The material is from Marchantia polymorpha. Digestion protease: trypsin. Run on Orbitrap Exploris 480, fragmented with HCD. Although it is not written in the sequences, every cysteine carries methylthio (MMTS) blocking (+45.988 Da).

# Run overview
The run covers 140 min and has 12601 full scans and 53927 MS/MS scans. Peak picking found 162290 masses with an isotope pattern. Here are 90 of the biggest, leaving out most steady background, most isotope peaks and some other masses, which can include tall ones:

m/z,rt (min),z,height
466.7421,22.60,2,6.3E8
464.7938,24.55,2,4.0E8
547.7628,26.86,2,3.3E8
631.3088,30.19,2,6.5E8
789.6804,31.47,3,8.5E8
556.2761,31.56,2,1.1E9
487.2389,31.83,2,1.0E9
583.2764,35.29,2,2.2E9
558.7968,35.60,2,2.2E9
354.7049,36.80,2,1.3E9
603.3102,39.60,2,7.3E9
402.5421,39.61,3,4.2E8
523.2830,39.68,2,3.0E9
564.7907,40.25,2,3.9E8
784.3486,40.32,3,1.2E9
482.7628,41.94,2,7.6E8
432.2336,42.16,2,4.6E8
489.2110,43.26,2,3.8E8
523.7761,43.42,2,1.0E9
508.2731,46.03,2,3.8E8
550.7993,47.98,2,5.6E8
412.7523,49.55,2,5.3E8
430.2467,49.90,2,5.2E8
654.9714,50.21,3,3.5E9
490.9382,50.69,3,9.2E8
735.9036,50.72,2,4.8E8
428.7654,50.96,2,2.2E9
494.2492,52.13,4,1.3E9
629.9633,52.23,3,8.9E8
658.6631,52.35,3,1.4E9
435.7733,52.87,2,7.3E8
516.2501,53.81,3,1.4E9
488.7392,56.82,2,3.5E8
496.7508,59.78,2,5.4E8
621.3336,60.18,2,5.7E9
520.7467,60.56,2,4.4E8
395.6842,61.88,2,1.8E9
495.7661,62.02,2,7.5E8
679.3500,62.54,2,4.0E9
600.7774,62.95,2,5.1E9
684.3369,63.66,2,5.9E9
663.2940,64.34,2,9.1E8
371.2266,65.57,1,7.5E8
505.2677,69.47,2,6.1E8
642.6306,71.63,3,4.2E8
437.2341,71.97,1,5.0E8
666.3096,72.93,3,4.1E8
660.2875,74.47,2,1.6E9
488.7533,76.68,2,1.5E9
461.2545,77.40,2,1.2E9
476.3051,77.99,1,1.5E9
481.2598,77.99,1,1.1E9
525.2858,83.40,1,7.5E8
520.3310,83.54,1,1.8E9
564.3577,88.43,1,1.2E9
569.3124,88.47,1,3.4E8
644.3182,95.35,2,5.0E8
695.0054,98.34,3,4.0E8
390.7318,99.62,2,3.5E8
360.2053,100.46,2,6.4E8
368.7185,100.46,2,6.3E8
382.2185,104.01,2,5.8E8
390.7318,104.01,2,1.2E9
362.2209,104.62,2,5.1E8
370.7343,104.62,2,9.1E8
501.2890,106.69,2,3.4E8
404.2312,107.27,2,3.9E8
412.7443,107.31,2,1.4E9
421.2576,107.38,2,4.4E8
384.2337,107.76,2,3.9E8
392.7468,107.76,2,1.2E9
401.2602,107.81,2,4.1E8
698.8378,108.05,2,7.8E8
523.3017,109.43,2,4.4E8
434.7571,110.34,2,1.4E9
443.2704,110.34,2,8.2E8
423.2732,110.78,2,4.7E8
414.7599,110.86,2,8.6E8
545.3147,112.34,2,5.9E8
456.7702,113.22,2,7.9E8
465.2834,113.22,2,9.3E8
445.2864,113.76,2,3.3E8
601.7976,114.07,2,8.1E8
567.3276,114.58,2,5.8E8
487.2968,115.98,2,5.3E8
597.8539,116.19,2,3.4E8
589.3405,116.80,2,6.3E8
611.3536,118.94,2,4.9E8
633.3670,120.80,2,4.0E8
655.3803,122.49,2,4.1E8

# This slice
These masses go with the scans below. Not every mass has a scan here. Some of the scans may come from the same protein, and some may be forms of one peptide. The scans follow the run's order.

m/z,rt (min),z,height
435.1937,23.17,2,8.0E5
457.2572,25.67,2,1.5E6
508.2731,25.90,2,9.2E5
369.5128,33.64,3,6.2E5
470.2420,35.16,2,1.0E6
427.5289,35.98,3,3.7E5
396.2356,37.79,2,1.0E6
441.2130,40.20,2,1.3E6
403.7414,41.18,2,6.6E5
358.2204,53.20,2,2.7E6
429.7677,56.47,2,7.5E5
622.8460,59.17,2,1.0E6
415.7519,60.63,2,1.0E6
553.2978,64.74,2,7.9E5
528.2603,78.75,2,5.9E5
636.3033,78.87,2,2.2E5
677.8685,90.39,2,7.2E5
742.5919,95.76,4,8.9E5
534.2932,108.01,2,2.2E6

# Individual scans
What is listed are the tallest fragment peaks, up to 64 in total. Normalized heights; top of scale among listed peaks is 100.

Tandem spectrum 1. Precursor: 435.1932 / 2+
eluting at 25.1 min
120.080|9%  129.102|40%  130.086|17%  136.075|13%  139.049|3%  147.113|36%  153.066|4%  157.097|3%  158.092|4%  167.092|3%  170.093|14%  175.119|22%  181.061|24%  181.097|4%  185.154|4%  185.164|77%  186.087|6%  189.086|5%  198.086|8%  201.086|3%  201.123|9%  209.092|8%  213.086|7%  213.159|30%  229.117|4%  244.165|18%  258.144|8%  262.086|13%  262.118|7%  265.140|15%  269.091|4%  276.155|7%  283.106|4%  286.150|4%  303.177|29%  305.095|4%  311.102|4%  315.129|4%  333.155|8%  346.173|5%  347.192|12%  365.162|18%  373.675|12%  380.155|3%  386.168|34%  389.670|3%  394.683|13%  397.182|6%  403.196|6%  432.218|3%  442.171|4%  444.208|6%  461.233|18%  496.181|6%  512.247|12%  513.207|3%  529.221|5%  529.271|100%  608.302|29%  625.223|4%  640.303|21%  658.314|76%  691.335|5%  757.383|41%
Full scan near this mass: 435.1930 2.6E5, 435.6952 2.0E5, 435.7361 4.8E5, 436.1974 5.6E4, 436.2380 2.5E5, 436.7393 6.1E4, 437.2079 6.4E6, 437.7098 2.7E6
Peptide: NM[+15.9949]FNAEK
P(correct): 99%
Alternative assignments: nothing close
Peak annotations: F immonium = 120.080, y1-H2O = 129.102, y1-NH3 = 130.086, y1 = 147.113, b2-CH4SO = 198.086, y2-H2O = 258.144, b2 = 262.086, y2 = 276.155, y3 = 347.192, p-CH4SO^2 = 403.196, y4-NH3 = 444.208, y4 = 461.233, y5 = 608.302, y6-CH4SO = 691.335

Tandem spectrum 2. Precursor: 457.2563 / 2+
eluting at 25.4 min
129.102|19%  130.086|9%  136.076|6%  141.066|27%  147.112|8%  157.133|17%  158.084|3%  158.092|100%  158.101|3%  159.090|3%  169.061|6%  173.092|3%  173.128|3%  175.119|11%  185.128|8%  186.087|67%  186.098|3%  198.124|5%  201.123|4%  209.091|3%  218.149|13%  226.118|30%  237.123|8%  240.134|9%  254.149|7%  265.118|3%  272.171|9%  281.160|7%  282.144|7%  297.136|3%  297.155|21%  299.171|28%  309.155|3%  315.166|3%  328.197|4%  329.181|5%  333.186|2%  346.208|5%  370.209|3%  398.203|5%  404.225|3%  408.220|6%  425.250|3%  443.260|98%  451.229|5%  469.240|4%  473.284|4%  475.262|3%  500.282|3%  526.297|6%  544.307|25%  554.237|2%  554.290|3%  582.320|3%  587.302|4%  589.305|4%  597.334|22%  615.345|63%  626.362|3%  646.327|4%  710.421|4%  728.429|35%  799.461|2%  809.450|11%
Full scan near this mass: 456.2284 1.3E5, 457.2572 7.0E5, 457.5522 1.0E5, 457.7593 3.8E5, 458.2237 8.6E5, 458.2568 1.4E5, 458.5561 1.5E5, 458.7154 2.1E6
Peptide: NAIATPQAK
P(correct): 99%
Alternative assignments: nothing close
Peak annotations: y1-H2O = 129.102, y1-NH3 = 130.086, y1 = 147.112, int(AI-CO) = 157.133, a2 = 158.092, b2-NH3 = 169.061, int(AT) = 173.092, int(AI) = 185.128, b2 = 186.087, int(PQ-CO) = 198.124, y2-NH3 = 201.123, y2 = 218.149, int(PQ) = 226.118, b3-H2O = 281.160, b3-NH3 = 282.144, int(PQA) = 297.155, b3 = 299.171, y3-H2O = 328.197, y3-NH3 = 329.181, y3 = 346.208, b4 = 370.209, int(ATPQ) = 398.203, y4-H2O = 425.250, y4 = 443.260, y5-H2O = 526.297, y5 = 544.307, y6-H2O = 597.334, y6 = 615.345, y7-H2O = 710.421, y7 = 728.429, y8 = 799.461

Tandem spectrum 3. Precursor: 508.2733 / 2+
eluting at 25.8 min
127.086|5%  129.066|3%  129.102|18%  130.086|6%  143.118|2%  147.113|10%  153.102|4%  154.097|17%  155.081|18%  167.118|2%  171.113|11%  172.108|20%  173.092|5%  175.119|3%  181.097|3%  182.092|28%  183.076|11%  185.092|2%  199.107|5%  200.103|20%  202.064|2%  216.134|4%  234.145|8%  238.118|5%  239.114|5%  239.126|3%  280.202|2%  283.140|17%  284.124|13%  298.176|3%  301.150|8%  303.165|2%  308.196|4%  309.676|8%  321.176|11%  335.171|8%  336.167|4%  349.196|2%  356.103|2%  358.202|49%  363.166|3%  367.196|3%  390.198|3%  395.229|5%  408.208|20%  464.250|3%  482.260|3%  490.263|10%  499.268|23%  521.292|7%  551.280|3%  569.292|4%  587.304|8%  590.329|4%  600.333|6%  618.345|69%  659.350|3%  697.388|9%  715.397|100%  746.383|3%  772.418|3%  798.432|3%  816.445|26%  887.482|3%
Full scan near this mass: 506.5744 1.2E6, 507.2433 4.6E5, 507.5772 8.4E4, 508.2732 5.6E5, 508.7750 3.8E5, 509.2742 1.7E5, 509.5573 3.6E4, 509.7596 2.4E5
Peptide: QATPPLSSSK
P(correct): 99%
Alternative assignments: nothing close
Peak annotations: y1-H2O = 129.102, y1-NH3 = 130.086, y1 = 147.113, int(AT-H2O) = 155.081, int(TP-CO) = 171.113, a2 = 172.108, int(AT) = 173.092, int(TP-H2O) = 181.097, b2-H2O = 182.092, b2-NH3 = 183.076, int(TP) = 199.107, b2 = 200.103, y2-H2O = 216.134, y2 = 234.145, b3-H2O = 283.140, b3-NH3 = 284.124, int(PLS) = 298.176, b3 = 301.150, y3-H2O = 303.165, int(PPL) = 308.196, y6^2 = 309.676, y3 = 321.176, y7-H2O^2 = 349.196, y7^2 = 358.202, int(ATPP) = 367.196, y4-H2O = 390.198, int(PPLS) = 395.229, y4 = 408.208, int(PPLSS) = 482.260, p-H2O^2 = 499.268, y5 = 521.292, int(PPLSSS) = 569.292, b6-H2O = 590.329, y6-H2O = 600.333, y6 = 618.345, y7-H2O = 697.388, y7 = 715.397, y8-H2O = 798.432, y8 = 816.445, y9 = 887.482

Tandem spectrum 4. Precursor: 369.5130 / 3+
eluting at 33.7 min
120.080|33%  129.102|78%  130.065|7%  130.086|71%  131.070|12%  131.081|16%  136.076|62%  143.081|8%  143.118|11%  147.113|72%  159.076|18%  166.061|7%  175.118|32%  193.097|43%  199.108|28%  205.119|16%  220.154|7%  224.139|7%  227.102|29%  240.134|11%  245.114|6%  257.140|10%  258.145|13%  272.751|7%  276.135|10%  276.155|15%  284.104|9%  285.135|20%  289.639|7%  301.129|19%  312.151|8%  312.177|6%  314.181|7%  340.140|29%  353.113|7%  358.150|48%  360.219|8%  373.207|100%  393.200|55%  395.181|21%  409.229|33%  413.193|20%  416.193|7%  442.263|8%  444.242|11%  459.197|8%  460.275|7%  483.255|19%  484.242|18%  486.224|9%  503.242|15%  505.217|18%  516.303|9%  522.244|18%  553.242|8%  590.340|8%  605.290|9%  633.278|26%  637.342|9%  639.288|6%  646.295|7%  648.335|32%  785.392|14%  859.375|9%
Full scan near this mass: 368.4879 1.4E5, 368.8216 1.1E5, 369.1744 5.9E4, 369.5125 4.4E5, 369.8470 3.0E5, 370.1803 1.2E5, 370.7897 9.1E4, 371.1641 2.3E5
Peptide: TGYHFQPEK
P(correct): 99%
Alternative assignments: nothing close
Peak annotations: F immonium = 120.080, y1-H2O = 129.102, y1-NH3 = 130.086, a2 = 131.081, Y immonium = 136.076, y1 = 147.113, b2 = 159.076, int(PE-CO) = 199.108, int(PE) = 227.102, int(HF-CO) = 257.140, y2-H2O = 258.145, int(FQ) = 276.135, y2 = 276.155, int(HF) = 285.135, int(YH) = 301.129, int(GYH) = 358.150, y3 = 373.207, y6^2 = 393.200, int(HFQ) = 413.193, b7^2 = 416.193, b4 = 459.197, y4-H2O = 483.255, y4-NH3 = 484.242, y8^2 = 503.242, int(GYHF) = 505.217, y5 = 648.335, y6 = 785.392

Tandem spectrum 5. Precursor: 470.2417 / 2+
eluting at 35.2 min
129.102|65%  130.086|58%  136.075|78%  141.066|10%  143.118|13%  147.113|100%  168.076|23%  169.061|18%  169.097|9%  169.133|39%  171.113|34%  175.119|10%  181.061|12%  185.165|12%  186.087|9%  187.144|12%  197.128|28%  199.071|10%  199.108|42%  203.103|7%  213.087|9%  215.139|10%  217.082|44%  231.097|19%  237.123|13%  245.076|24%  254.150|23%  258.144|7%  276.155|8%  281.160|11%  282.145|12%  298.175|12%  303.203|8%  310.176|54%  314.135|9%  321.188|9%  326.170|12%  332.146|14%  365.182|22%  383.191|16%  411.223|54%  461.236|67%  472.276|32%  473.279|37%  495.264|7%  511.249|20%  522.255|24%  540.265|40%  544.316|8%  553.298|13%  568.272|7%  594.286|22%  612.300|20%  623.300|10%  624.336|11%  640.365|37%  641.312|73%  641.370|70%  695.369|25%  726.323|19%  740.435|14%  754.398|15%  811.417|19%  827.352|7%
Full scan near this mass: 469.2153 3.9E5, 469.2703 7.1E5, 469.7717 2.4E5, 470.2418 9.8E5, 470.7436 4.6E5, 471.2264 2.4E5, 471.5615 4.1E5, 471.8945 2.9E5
Peptide: QGLTETYK
P(correct): 99%
Alternative assignments: nothing close
Peak annotations: y1-H2O = 129.102, y1-NH3 = 130.086, Y immonium = 136.075, int(GL-CO) = 143.118, y1 = 147.113, b2-H2O = 168.076, b2-NH3 = 169.061, int(GL) = 171.113, b2 = 186.087, int(LT-CO) = 187.144, int(LT-H2O) = 197.128, int(TE-CO) = 203.103, int(TE-H2O) = 213.087, int(LT) = 215.139, int(TE) = 231.097, b3-H2O = 281.160, b3-NH3 = 282.145, y2 = 310.176, int(TET-H2O) = 314.135, int(TET) = 332.146, b4-NH3 = 383.191, y3 = 411.223, p-H2O^2 = 461.236, b5-H2O = 511.249, y4-H2O = 522.255, y4 = 540.265, b6-H2O = 612.300, y5-H2O = 623.300, y5 = 641.312, y6 = 754.398, y7 = 811.417

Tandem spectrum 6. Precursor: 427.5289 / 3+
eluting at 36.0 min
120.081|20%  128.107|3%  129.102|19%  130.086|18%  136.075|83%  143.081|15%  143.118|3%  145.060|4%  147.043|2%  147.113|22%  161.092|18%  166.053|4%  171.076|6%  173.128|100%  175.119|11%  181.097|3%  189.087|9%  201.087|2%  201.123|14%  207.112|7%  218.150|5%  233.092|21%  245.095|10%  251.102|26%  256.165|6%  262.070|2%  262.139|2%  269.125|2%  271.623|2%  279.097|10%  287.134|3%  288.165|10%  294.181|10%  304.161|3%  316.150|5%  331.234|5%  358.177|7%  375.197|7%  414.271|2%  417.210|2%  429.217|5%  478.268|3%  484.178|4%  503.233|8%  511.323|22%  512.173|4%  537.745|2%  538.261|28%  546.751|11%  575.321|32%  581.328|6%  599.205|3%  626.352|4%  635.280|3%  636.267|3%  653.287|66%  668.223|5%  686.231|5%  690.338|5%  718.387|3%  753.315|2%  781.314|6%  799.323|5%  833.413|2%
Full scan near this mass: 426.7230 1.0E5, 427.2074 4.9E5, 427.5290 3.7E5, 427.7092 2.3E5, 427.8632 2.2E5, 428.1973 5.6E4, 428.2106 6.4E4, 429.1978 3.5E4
Peptide: STSGDDHSSLFK
P(correct): 99%
Alternative assignments: nothing close
Peak annotations: F immonium = 120.081, y1-H2O = 129.102, y1-NH3 = 130.086, y1 = 147.113, a2 = 161.092, b2-H2O = 171.076, b2 = 189.087, y2 = 294.181, y7^2 = 417.210, y9^2 = 503.233, y10-H2O^2 = 537.745, y10^2 = 546.751, y5 = 581.328, y6 = 718.387, y7 = 833.413

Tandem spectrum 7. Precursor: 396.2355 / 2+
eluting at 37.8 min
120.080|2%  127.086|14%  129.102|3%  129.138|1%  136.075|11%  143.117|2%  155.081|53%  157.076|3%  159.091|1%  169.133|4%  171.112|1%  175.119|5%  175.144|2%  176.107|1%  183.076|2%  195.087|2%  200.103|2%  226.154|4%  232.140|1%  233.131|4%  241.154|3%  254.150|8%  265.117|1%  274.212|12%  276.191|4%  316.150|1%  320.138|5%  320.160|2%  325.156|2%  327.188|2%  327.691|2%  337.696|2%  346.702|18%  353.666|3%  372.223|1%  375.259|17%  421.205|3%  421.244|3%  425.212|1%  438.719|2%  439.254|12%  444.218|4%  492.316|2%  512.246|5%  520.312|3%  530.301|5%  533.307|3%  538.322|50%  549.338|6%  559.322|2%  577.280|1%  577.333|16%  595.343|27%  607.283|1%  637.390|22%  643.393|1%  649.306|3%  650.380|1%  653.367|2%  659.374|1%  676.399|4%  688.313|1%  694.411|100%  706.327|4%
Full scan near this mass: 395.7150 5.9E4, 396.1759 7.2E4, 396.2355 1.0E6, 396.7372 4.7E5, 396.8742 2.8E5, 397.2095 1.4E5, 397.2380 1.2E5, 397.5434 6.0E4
Peptide: unidentified

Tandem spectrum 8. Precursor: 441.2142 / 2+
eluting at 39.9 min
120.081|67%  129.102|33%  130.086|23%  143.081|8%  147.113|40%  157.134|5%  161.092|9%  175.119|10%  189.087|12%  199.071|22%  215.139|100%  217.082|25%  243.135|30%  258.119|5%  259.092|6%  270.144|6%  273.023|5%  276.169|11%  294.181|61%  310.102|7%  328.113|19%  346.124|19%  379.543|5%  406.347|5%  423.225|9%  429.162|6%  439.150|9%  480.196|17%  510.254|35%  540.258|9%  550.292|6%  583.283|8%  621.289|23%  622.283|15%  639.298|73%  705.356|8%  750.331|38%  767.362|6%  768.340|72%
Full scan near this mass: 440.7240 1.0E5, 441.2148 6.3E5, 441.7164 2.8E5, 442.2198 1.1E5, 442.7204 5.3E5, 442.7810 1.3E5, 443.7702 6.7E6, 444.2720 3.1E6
Peptide: LEESEFK
P(correct): 99%
Alternative assignments: nothing close
Peak annotations: F immonium = 120.081, y1-H2O = 129.102, y1-NH3 = 130.086, y1 = 147.113, int(ES-CO) = 189.087, int(ES-H2O) = 199.071, a2 = 215.139, int(ES) = 217.082, b2 = 243.135, int(EE) = 259.092, y2-H2O = 276.169, y2 = 294.181, int(EES-H2O) = 328.113, int(EES) = 346.124, y3 = 423.225, y4 = 510.254, y5-H2O = 621.289, y5 = 639.298, y6-H2O = 750.331, y6 = 768.340

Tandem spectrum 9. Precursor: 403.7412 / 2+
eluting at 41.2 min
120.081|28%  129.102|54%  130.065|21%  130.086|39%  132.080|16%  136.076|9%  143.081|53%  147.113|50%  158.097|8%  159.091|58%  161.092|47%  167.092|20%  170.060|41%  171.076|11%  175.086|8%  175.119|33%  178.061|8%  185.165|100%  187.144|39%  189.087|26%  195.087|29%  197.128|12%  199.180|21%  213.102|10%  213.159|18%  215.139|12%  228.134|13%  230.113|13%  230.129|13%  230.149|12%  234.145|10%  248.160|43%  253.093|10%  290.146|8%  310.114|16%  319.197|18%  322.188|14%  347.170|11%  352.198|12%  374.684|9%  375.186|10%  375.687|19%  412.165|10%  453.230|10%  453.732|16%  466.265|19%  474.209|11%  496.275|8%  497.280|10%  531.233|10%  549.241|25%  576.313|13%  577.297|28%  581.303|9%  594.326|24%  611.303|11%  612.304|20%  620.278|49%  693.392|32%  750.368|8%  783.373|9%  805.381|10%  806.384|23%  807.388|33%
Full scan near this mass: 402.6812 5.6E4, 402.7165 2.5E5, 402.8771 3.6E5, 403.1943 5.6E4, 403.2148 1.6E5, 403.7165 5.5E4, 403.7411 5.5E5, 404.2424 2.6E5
Peptide: IVQFATK
P(correct): 95%
Alternative assignments: nothing close
Peak annotations: F immonium = 120.081, y1-H2O = 129.102, y1-NH3 = 130.086, y1 = 147.113, a2 = 185.165, b2 = 213.159, y2-H2O = 230.149, y2 = 248.160, y3 = 319.197, int(QFA) = 347.170, y4 = 466.265, y5-H2O = 576.313, y5-NH3 = 577.297, y5 = 594.326, y6 = 693.392

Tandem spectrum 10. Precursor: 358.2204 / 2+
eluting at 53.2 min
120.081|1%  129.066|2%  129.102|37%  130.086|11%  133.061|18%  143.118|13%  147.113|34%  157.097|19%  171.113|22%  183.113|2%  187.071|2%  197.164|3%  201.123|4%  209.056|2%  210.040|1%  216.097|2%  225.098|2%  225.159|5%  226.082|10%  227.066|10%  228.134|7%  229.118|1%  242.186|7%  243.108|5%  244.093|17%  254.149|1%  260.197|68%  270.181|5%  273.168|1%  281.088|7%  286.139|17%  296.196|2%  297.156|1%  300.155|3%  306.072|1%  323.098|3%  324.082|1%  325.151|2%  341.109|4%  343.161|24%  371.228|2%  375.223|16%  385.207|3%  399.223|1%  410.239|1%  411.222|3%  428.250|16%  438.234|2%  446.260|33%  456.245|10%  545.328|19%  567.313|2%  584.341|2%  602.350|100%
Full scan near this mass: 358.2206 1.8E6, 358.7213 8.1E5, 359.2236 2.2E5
Peptide: LGVADLK
P(correct): 99%
Alternative assignments: nothing close
Peak annotations: y1-H2O = 129.102, y1-NH3 = 130.086, a2 = 143.118, y1 = 147.113, int(GV) = 157.097, b2 = 171.113, int(AD) = 187.071, int(DL-CO) = 201.123, int(GVA) = 228.134, int(DL) = 229.118, a3 = 242.186, y2 = 260.197, b3 = 270.181, y5^2 = 273.168, int(VAD) = 286.139, int(ADL) = 300.155, int(GVAD) = 343.161, y3 = 375.223, int(VADL) = 399.223, y4-H2O = 428.250, b5-H2O = 438.234, y4 = 446.260, b5 = 456.245, y5 = 545.328, y6-H2O = 584.341, y6 = 602.350

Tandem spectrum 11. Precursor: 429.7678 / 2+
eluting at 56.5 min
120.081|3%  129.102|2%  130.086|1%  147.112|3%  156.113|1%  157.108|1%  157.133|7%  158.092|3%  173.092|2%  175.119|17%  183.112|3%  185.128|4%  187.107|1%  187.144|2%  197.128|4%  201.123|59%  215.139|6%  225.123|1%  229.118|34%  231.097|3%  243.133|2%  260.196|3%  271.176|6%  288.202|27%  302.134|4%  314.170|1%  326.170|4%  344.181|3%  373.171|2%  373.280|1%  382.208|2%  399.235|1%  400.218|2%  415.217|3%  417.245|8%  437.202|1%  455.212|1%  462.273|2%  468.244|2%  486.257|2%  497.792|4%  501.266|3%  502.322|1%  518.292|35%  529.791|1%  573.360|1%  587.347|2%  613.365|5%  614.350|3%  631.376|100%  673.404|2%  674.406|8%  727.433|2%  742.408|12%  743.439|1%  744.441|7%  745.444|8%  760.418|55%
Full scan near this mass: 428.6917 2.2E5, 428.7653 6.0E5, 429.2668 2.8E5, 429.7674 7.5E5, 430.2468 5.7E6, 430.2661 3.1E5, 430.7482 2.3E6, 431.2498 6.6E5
Peptide: IATAELLK
P(correct): 90%
Alternative assignments: nothing close
Peak annotations: y1-H2O = 129.102, y1-NH3 = 130.086, y1 = 147.112, a2 = 157.133, b2 = 185.128, y2 = 260.196, y3 = 373.280, b5-H2O = 468.244, b5 = 486.257, y4 = 502.322, y5 = 573.360, y6 = 674.406, y7-H2O = 727.433, y7 = 745.444

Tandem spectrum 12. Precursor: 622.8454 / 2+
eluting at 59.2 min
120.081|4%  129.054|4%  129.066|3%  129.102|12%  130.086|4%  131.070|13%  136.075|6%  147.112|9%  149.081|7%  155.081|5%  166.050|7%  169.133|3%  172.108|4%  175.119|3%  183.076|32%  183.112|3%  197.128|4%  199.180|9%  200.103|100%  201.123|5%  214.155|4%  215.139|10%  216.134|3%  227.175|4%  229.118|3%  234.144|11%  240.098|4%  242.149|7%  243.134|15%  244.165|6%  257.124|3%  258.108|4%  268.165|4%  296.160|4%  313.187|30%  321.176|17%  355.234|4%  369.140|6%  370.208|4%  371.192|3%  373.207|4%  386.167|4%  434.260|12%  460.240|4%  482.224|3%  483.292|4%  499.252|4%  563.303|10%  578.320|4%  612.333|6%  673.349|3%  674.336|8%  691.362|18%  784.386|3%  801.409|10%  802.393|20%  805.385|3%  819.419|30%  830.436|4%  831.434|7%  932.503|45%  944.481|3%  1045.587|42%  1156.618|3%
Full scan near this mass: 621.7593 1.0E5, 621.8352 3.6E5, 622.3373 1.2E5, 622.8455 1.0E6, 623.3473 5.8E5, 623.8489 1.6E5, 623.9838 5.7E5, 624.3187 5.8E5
Peptide: AQLLQQELSSK
P(correct): 99%
Alternative assignments: nothing close
Peak annotations: y1-H2O = 129.102, y1-NH3 = 130.086, y1 = 147.112, a2 = 172.108, b2-NH3 = 183.076, int(LS-H2O) = 183.112, int(LL-CO) = 199.180, b2 = 200.103, int(LS) = 201.123, int(QL-CO) = 214.155, int(EL-CO) = 215.139, y2-H2O = 216.134, int(LL) = 227.175, y2 = 234.144, int(QE-H2O) = 240.098, int(QL) = 242.149, int(EL) = 243.134, int(QQ) = 257.124, int(QE) = 258.108, b3-NH3 = 296.160, b3 = 313.187, y3 = 321.176, int(QLL) = 355.234, int(LQQ) = 370.208, int(QEL) = 371.192, int(QQE) = 386.167, y4 = 434.260, int(QLLQ) = 483.292, int(LQQE) = 499.252, y5 = 563.303, y10-H2O^2 = 578.320, y6-H2O = 673.349, y6-NH3 = 674.336, y6 = 691.362, y7-H2O = 801.409, y7-NH3 = 802.393, y7 = 819.419, y8 = 932.503, y9 = 1045.587, y10-NH3 = 1156.618

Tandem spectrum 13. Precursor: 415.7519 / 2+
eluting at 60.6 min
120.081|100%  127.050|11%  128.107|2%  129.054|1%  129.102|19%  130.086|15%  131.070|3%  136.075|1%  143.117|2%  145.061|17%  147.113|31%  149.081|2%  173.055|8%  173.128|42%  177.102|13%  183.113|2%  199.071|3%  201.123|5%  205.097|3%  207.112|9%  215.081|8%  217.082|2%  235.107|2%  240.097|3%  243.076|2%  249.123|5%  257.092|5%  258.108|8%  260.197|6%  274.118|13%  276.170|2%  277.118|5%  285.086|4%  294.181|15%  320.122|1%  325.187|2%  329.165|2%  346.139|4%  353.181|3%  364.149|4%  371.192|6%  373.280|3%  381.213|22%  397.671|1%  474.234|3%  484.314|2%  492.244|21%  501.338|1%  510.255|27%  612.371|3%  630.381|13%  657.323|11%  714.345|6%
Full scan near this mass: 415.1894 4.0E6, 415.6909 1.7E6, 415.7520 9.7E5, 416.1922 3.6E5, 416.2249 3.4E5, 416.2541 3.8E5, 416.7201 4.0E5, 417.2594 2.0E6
Peptide: SIEQILK
P(correct): 45%
Alternative assignments: SLEQIIK, probability 45%
Peak annotations, taking the likeliest candidate: y1-H2O = 129.102, y1-NH3 = 130.086, y1 = 147.113, a2 = 173.128, b2-H2O = 183.113, b2 = 201.123, y2 = 260.197, int(IEQ-H2O) = 353.181, int(IEQ) = 371.192, y3 = 373.280, y4-NH3 = 484.314, y4 = 501.338, y5-H2O = 612.371, y5 = 630.381

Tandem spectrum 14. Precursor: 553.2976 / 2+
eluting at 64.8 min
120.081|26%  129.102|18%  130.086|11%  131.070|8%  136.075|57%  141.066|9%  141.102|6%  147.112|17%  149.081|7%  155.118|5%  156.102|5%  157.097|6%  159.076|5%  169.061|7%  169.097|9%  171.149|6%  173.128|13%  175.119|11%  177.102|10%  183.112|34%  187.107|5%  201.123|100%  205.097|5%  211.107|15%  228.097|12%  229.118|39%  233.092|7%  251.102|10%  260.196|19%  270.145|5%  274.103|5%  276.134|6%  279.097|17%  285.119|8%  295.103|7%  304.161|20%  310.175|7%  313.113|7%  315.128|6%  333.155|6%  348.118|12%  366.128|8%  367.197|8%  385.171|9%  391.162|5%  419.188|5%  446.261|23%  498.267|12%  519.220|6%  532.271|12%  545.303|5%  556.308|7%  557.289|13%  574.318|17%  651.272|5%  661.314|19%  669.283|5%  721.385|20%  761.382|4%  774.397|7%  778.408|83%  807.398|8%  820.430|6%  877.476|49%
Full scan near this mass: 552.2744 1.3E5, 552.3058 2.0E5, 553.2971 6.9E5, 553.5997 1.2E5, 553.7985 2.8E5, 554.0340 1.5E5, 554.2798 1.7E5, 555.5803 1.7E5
Peptide: EVVGFQGELK
P(correct): 99%
Alternative assignments: nothing close
Peak annotations: F immonium = 120.081, y1-H2O = 129.102, y1-NH3 = 130.086, y1 = 147.112, int(VG) = 157.097, int(GF-CO) = 177.102, a2 = 201.123, int(GF) = 205.097, b2-H2O = 211.107, b2 = 229.118, y2 = 260.196, int(FQ) = 276.134, b3-H2O = 310.175, int(QGE) = 315.128, int(GFQ) = 333.155, b4-H2O = 367.197, y4 = 446.261, b5 = 532.271, y5-H2O = 556.308, y5-NH3 = 557.289, y5 = 574.318, y6 = 721.385, y7-NH3 = 761.382, y7 = 778.408, y8 = 877.476

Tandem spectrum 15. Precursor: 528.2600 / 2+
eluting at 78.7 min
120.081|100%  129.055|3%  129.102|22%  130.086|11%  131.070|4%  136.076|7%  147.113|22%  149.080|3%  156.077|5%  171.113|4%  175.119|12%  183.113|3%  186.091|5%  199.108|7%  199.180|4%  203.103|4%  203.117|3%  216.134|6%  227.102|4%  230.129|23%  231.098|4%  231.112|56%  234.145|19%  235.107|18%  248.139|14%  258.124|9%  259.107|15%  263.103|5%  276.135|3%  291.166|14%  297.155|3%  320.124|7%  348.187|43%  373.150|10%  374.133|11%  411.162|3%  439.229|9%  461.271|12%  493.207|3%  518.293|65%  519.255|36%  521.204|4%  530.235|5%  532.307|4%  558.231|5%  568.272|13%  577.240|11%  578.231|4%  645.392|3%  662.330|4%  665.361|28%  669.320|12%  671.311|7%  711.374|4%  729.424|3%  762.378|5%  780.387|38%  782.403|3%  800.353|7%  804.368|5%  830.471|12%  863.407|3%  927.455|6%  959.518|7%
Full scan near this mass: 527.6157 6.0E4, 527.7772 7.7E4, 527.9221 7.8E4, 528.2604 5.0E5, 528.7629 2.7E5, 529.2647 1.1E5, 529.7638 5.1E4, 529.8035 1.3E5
Peptide: QFDFGLGGSK
P(correct): 99%
Alternative assignments: nothing close
Peak annotations: F immonium = 120.081, y1-H2O = 129.102, y1-NH3 = 130.086, y1 = 147.113, int(GL) = 171.113, y2-H2O = 216.134, y2 = 234.145, int(FD-CO) = 235.107, a2 = 248.139, b2-H2O = 258.124, b2-NH3 = 259.107, int(FD) = 263.103, b2 = 276.135, y3 = 291.166, int(DFG) = 320.124, y4 = 348.187, b3-H2O = 373.150, b3-NH3 = 374.133, y5 = 461.271, y6 = 518.293, p-H2O^2 = 519.255, b4-NH3 = 521.204, b5-H2O = 577.240, y7 = 665.361, y8-H2O = 762.378, y8 = 780.387, b8-H2O = 804.368, y9 = 927.455

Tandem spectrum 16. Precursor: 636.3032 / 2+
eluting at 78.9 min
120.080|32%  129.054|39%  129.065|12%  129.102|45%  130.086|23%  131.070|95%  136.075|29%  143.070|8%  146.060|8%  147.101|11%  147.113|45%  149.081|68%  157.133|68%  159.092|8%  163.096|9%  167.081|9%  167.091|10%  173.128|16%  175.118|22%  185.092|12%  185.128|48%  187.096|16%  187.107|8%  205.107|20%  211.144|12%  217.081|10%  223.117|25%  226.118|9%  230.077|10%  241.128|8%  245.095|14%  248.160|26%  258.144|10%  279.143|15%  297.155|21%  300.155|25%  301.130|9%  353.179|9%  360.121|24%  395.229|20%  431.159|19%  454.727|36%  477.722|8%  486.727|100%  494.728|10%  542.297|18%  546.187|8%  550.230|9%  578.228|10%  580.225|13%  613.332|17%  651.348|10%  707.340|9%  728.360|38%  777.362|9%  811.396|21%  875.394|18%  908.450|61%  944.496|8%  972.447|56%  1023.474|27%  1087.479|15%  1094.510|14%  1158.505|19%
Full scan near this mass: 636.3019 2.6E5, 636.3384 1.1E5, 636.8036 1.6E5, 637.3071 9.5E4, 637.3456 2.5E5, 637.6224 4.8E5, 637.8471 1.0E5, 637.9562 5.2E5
Peptide: IADPM[+15.9949]DAFFTK
P(correct): 99%
Alternative assignments: nothing close
Peak annotations: F immonium = 120.080, y1-H2O = 129.102, y1-NH3 = 130.086, y1 = 147.113, a2 = 157.133, b2 = 185.128, y2 = 248.160, b3 = 300.155, int(DPM[+15.9949]) = 360.121, y3 = 395.229, int(ADPM[+15.9949]) = 431.159, y8-CH4SO^2 = 454.727, y8-H2O^2 = 477.722, y8^2 = 486.727, y4 = 542.297, int(PM[+15.9949]DAF) = 578.228, y5 = 613.332, y6 = 728.360, y7-CH4SO = 811.396, y7 = 875.394, y8-CH4SO = 908.450, y8 = 972.447, y9-CH4SO = 1023.474, y9 = 1087.479, y10-CH4SO = 1094.510, y10 = 1158.505

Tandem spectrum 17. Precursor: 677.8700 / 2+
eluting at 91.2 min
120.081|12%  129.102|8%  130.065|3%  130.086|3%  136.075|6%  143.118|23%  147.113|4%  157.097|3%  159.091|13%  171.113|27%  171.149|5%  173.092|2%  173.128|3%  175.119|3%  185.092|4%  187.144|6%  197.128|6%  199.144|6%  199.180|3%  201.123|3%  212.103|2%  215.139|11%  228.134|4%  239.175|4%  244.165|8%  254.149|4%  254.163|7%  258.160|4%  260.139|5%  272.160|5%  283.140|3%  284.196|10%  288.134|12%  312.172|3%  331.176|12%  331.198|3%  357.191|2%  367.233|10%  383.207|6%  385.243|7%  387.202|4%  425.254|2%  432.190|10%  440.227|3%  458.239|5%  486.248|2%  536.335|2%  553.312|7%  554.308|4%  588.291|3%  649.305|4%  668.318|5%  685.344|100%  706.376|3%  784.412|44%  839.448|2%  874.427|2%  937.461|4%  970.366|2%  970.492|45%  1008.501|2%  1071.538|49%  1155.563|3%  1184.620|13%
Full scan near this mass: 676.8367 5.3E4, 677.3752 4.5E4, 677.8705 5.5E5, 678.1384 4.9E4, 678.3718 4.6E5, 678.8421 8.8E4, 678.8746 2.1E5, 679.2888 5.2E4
Peptide: no reliable match

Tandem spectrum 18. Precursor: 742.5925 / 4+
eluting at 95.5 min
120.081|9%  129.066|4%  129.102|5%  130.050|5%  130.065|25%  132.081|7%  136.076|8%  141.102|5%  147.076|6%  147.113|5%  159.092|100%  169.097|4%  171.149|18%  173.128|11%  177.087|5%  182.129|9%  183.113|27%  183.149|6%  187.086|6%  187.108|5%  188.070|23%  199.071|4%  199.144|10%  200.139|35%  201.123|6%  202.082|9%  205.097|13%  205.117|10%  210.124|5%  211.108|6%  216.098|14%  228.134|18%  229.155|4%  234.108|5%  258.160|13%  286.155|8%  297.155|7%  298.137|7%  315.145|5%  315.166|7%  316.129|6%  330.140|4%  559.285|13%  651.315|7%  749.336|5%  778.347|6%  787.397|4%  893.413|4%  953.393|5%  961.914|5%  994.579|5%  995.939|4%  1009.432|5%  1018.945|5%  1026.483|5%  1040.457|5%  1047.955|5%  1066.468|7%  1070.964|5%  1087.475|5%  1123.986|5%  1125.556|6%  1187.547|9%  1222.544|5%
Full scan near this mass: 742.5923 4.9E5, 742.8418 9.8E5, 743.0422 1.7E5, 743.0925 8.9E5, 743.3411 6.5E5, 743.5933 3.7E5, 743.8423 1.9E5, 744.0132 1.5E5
Peptide: not identified

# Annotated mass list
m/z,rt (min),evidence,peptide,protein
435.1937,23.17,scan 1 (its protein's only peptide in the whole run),NM[+15.9949]FNAEK,40S ribosomal protein S15a (A0A176W5G8) (rests on one peptide)
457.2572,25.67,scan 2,NAIATPQAK,Uncharacterized protein (A0A176VLT1)
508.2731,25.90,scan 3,QATPPLSSSK,Uncharacterized protein (A0A176VLT1)
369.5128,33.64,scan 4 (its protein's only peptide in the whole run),TGYHFQPEK,Uncharacterized protein (A0A176VVR0) (rests on one peptide)
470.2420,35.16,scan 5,QGLTETYK,GDP-L-fucose synthase (A0A2R6WRC1)
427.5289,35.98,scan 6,STSGDDHSSLFK,Elongation factor-like 1 (A0AAF6BGG5)
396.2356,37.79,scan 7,not assigned,-
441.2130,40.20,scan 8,LEESEFK,Amino acid permease/ SLC12A domain-containing protein (A0AAF6BDF2)
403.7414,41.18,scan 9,IVQFATK,Elongation factor-like 1 (A0AAF6BGG5)
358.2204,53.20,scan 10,LGVADLK,Uncharacterized protein (A0A176VLT1)
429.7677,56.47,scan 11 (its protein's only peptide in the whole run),IATAELLK,Large ribosomal subunit protein bL9c (A0A176VQT9) (rests on one peptide)
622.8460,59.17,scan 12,AQLLQQELSSK,alanine transaminase (A0A176VX62)
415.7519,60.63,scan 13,SIEQILK (I or L uncertain),Amino acid permease/ SLC12A domain-containing protein (A0AAF6BDF2)
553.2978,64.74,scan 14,EVVGFQGELK,GDP-L-fucose synthase (A0A2R6WRC1)
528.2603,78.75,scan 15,QFDFGLGGSK,Uncharacterized protein (A0A176VLT1)
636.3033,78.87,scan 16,IADPM[+15.9949]DAFFTK,Uncharacterized protein (A0A176VLT1)
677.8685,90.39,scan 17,not assigned,-
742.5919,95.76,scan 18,not assigned,-
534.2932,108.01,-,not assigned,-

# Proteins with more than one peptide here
- Scans 2, 3, 10, 15 and 16: 5 peptides of Uncharacterized protein (AXG93_891s1010, A0A176VLT1). These scans cover residues 19-28, 211-220, 302-310, 335-345 and 492-498 of its 587 residues.
- Scans 5 and 14: 2 peptides of GDP-L-fucose synthase (MARPO_0064s0048, A0A2R6WRC1). These scans cover residues 254-263 and 295-302 of its 315 residues.
- Scans 6 and 9: 2 peptides of Elongation factor-like 1 (Mp_5g09030, A0AAF6BGG5). These scans cover residues 795-806 and 1027-1033 of its 1041 residues.
- Scans 8 and 13: 2 peptides of Amino acid permease/ SLC12A domain-containing protein (Mp_5g00360, A0AAF6BDF2). These scans cover residues 957-963 and 1013-1019 of its 1230 residues.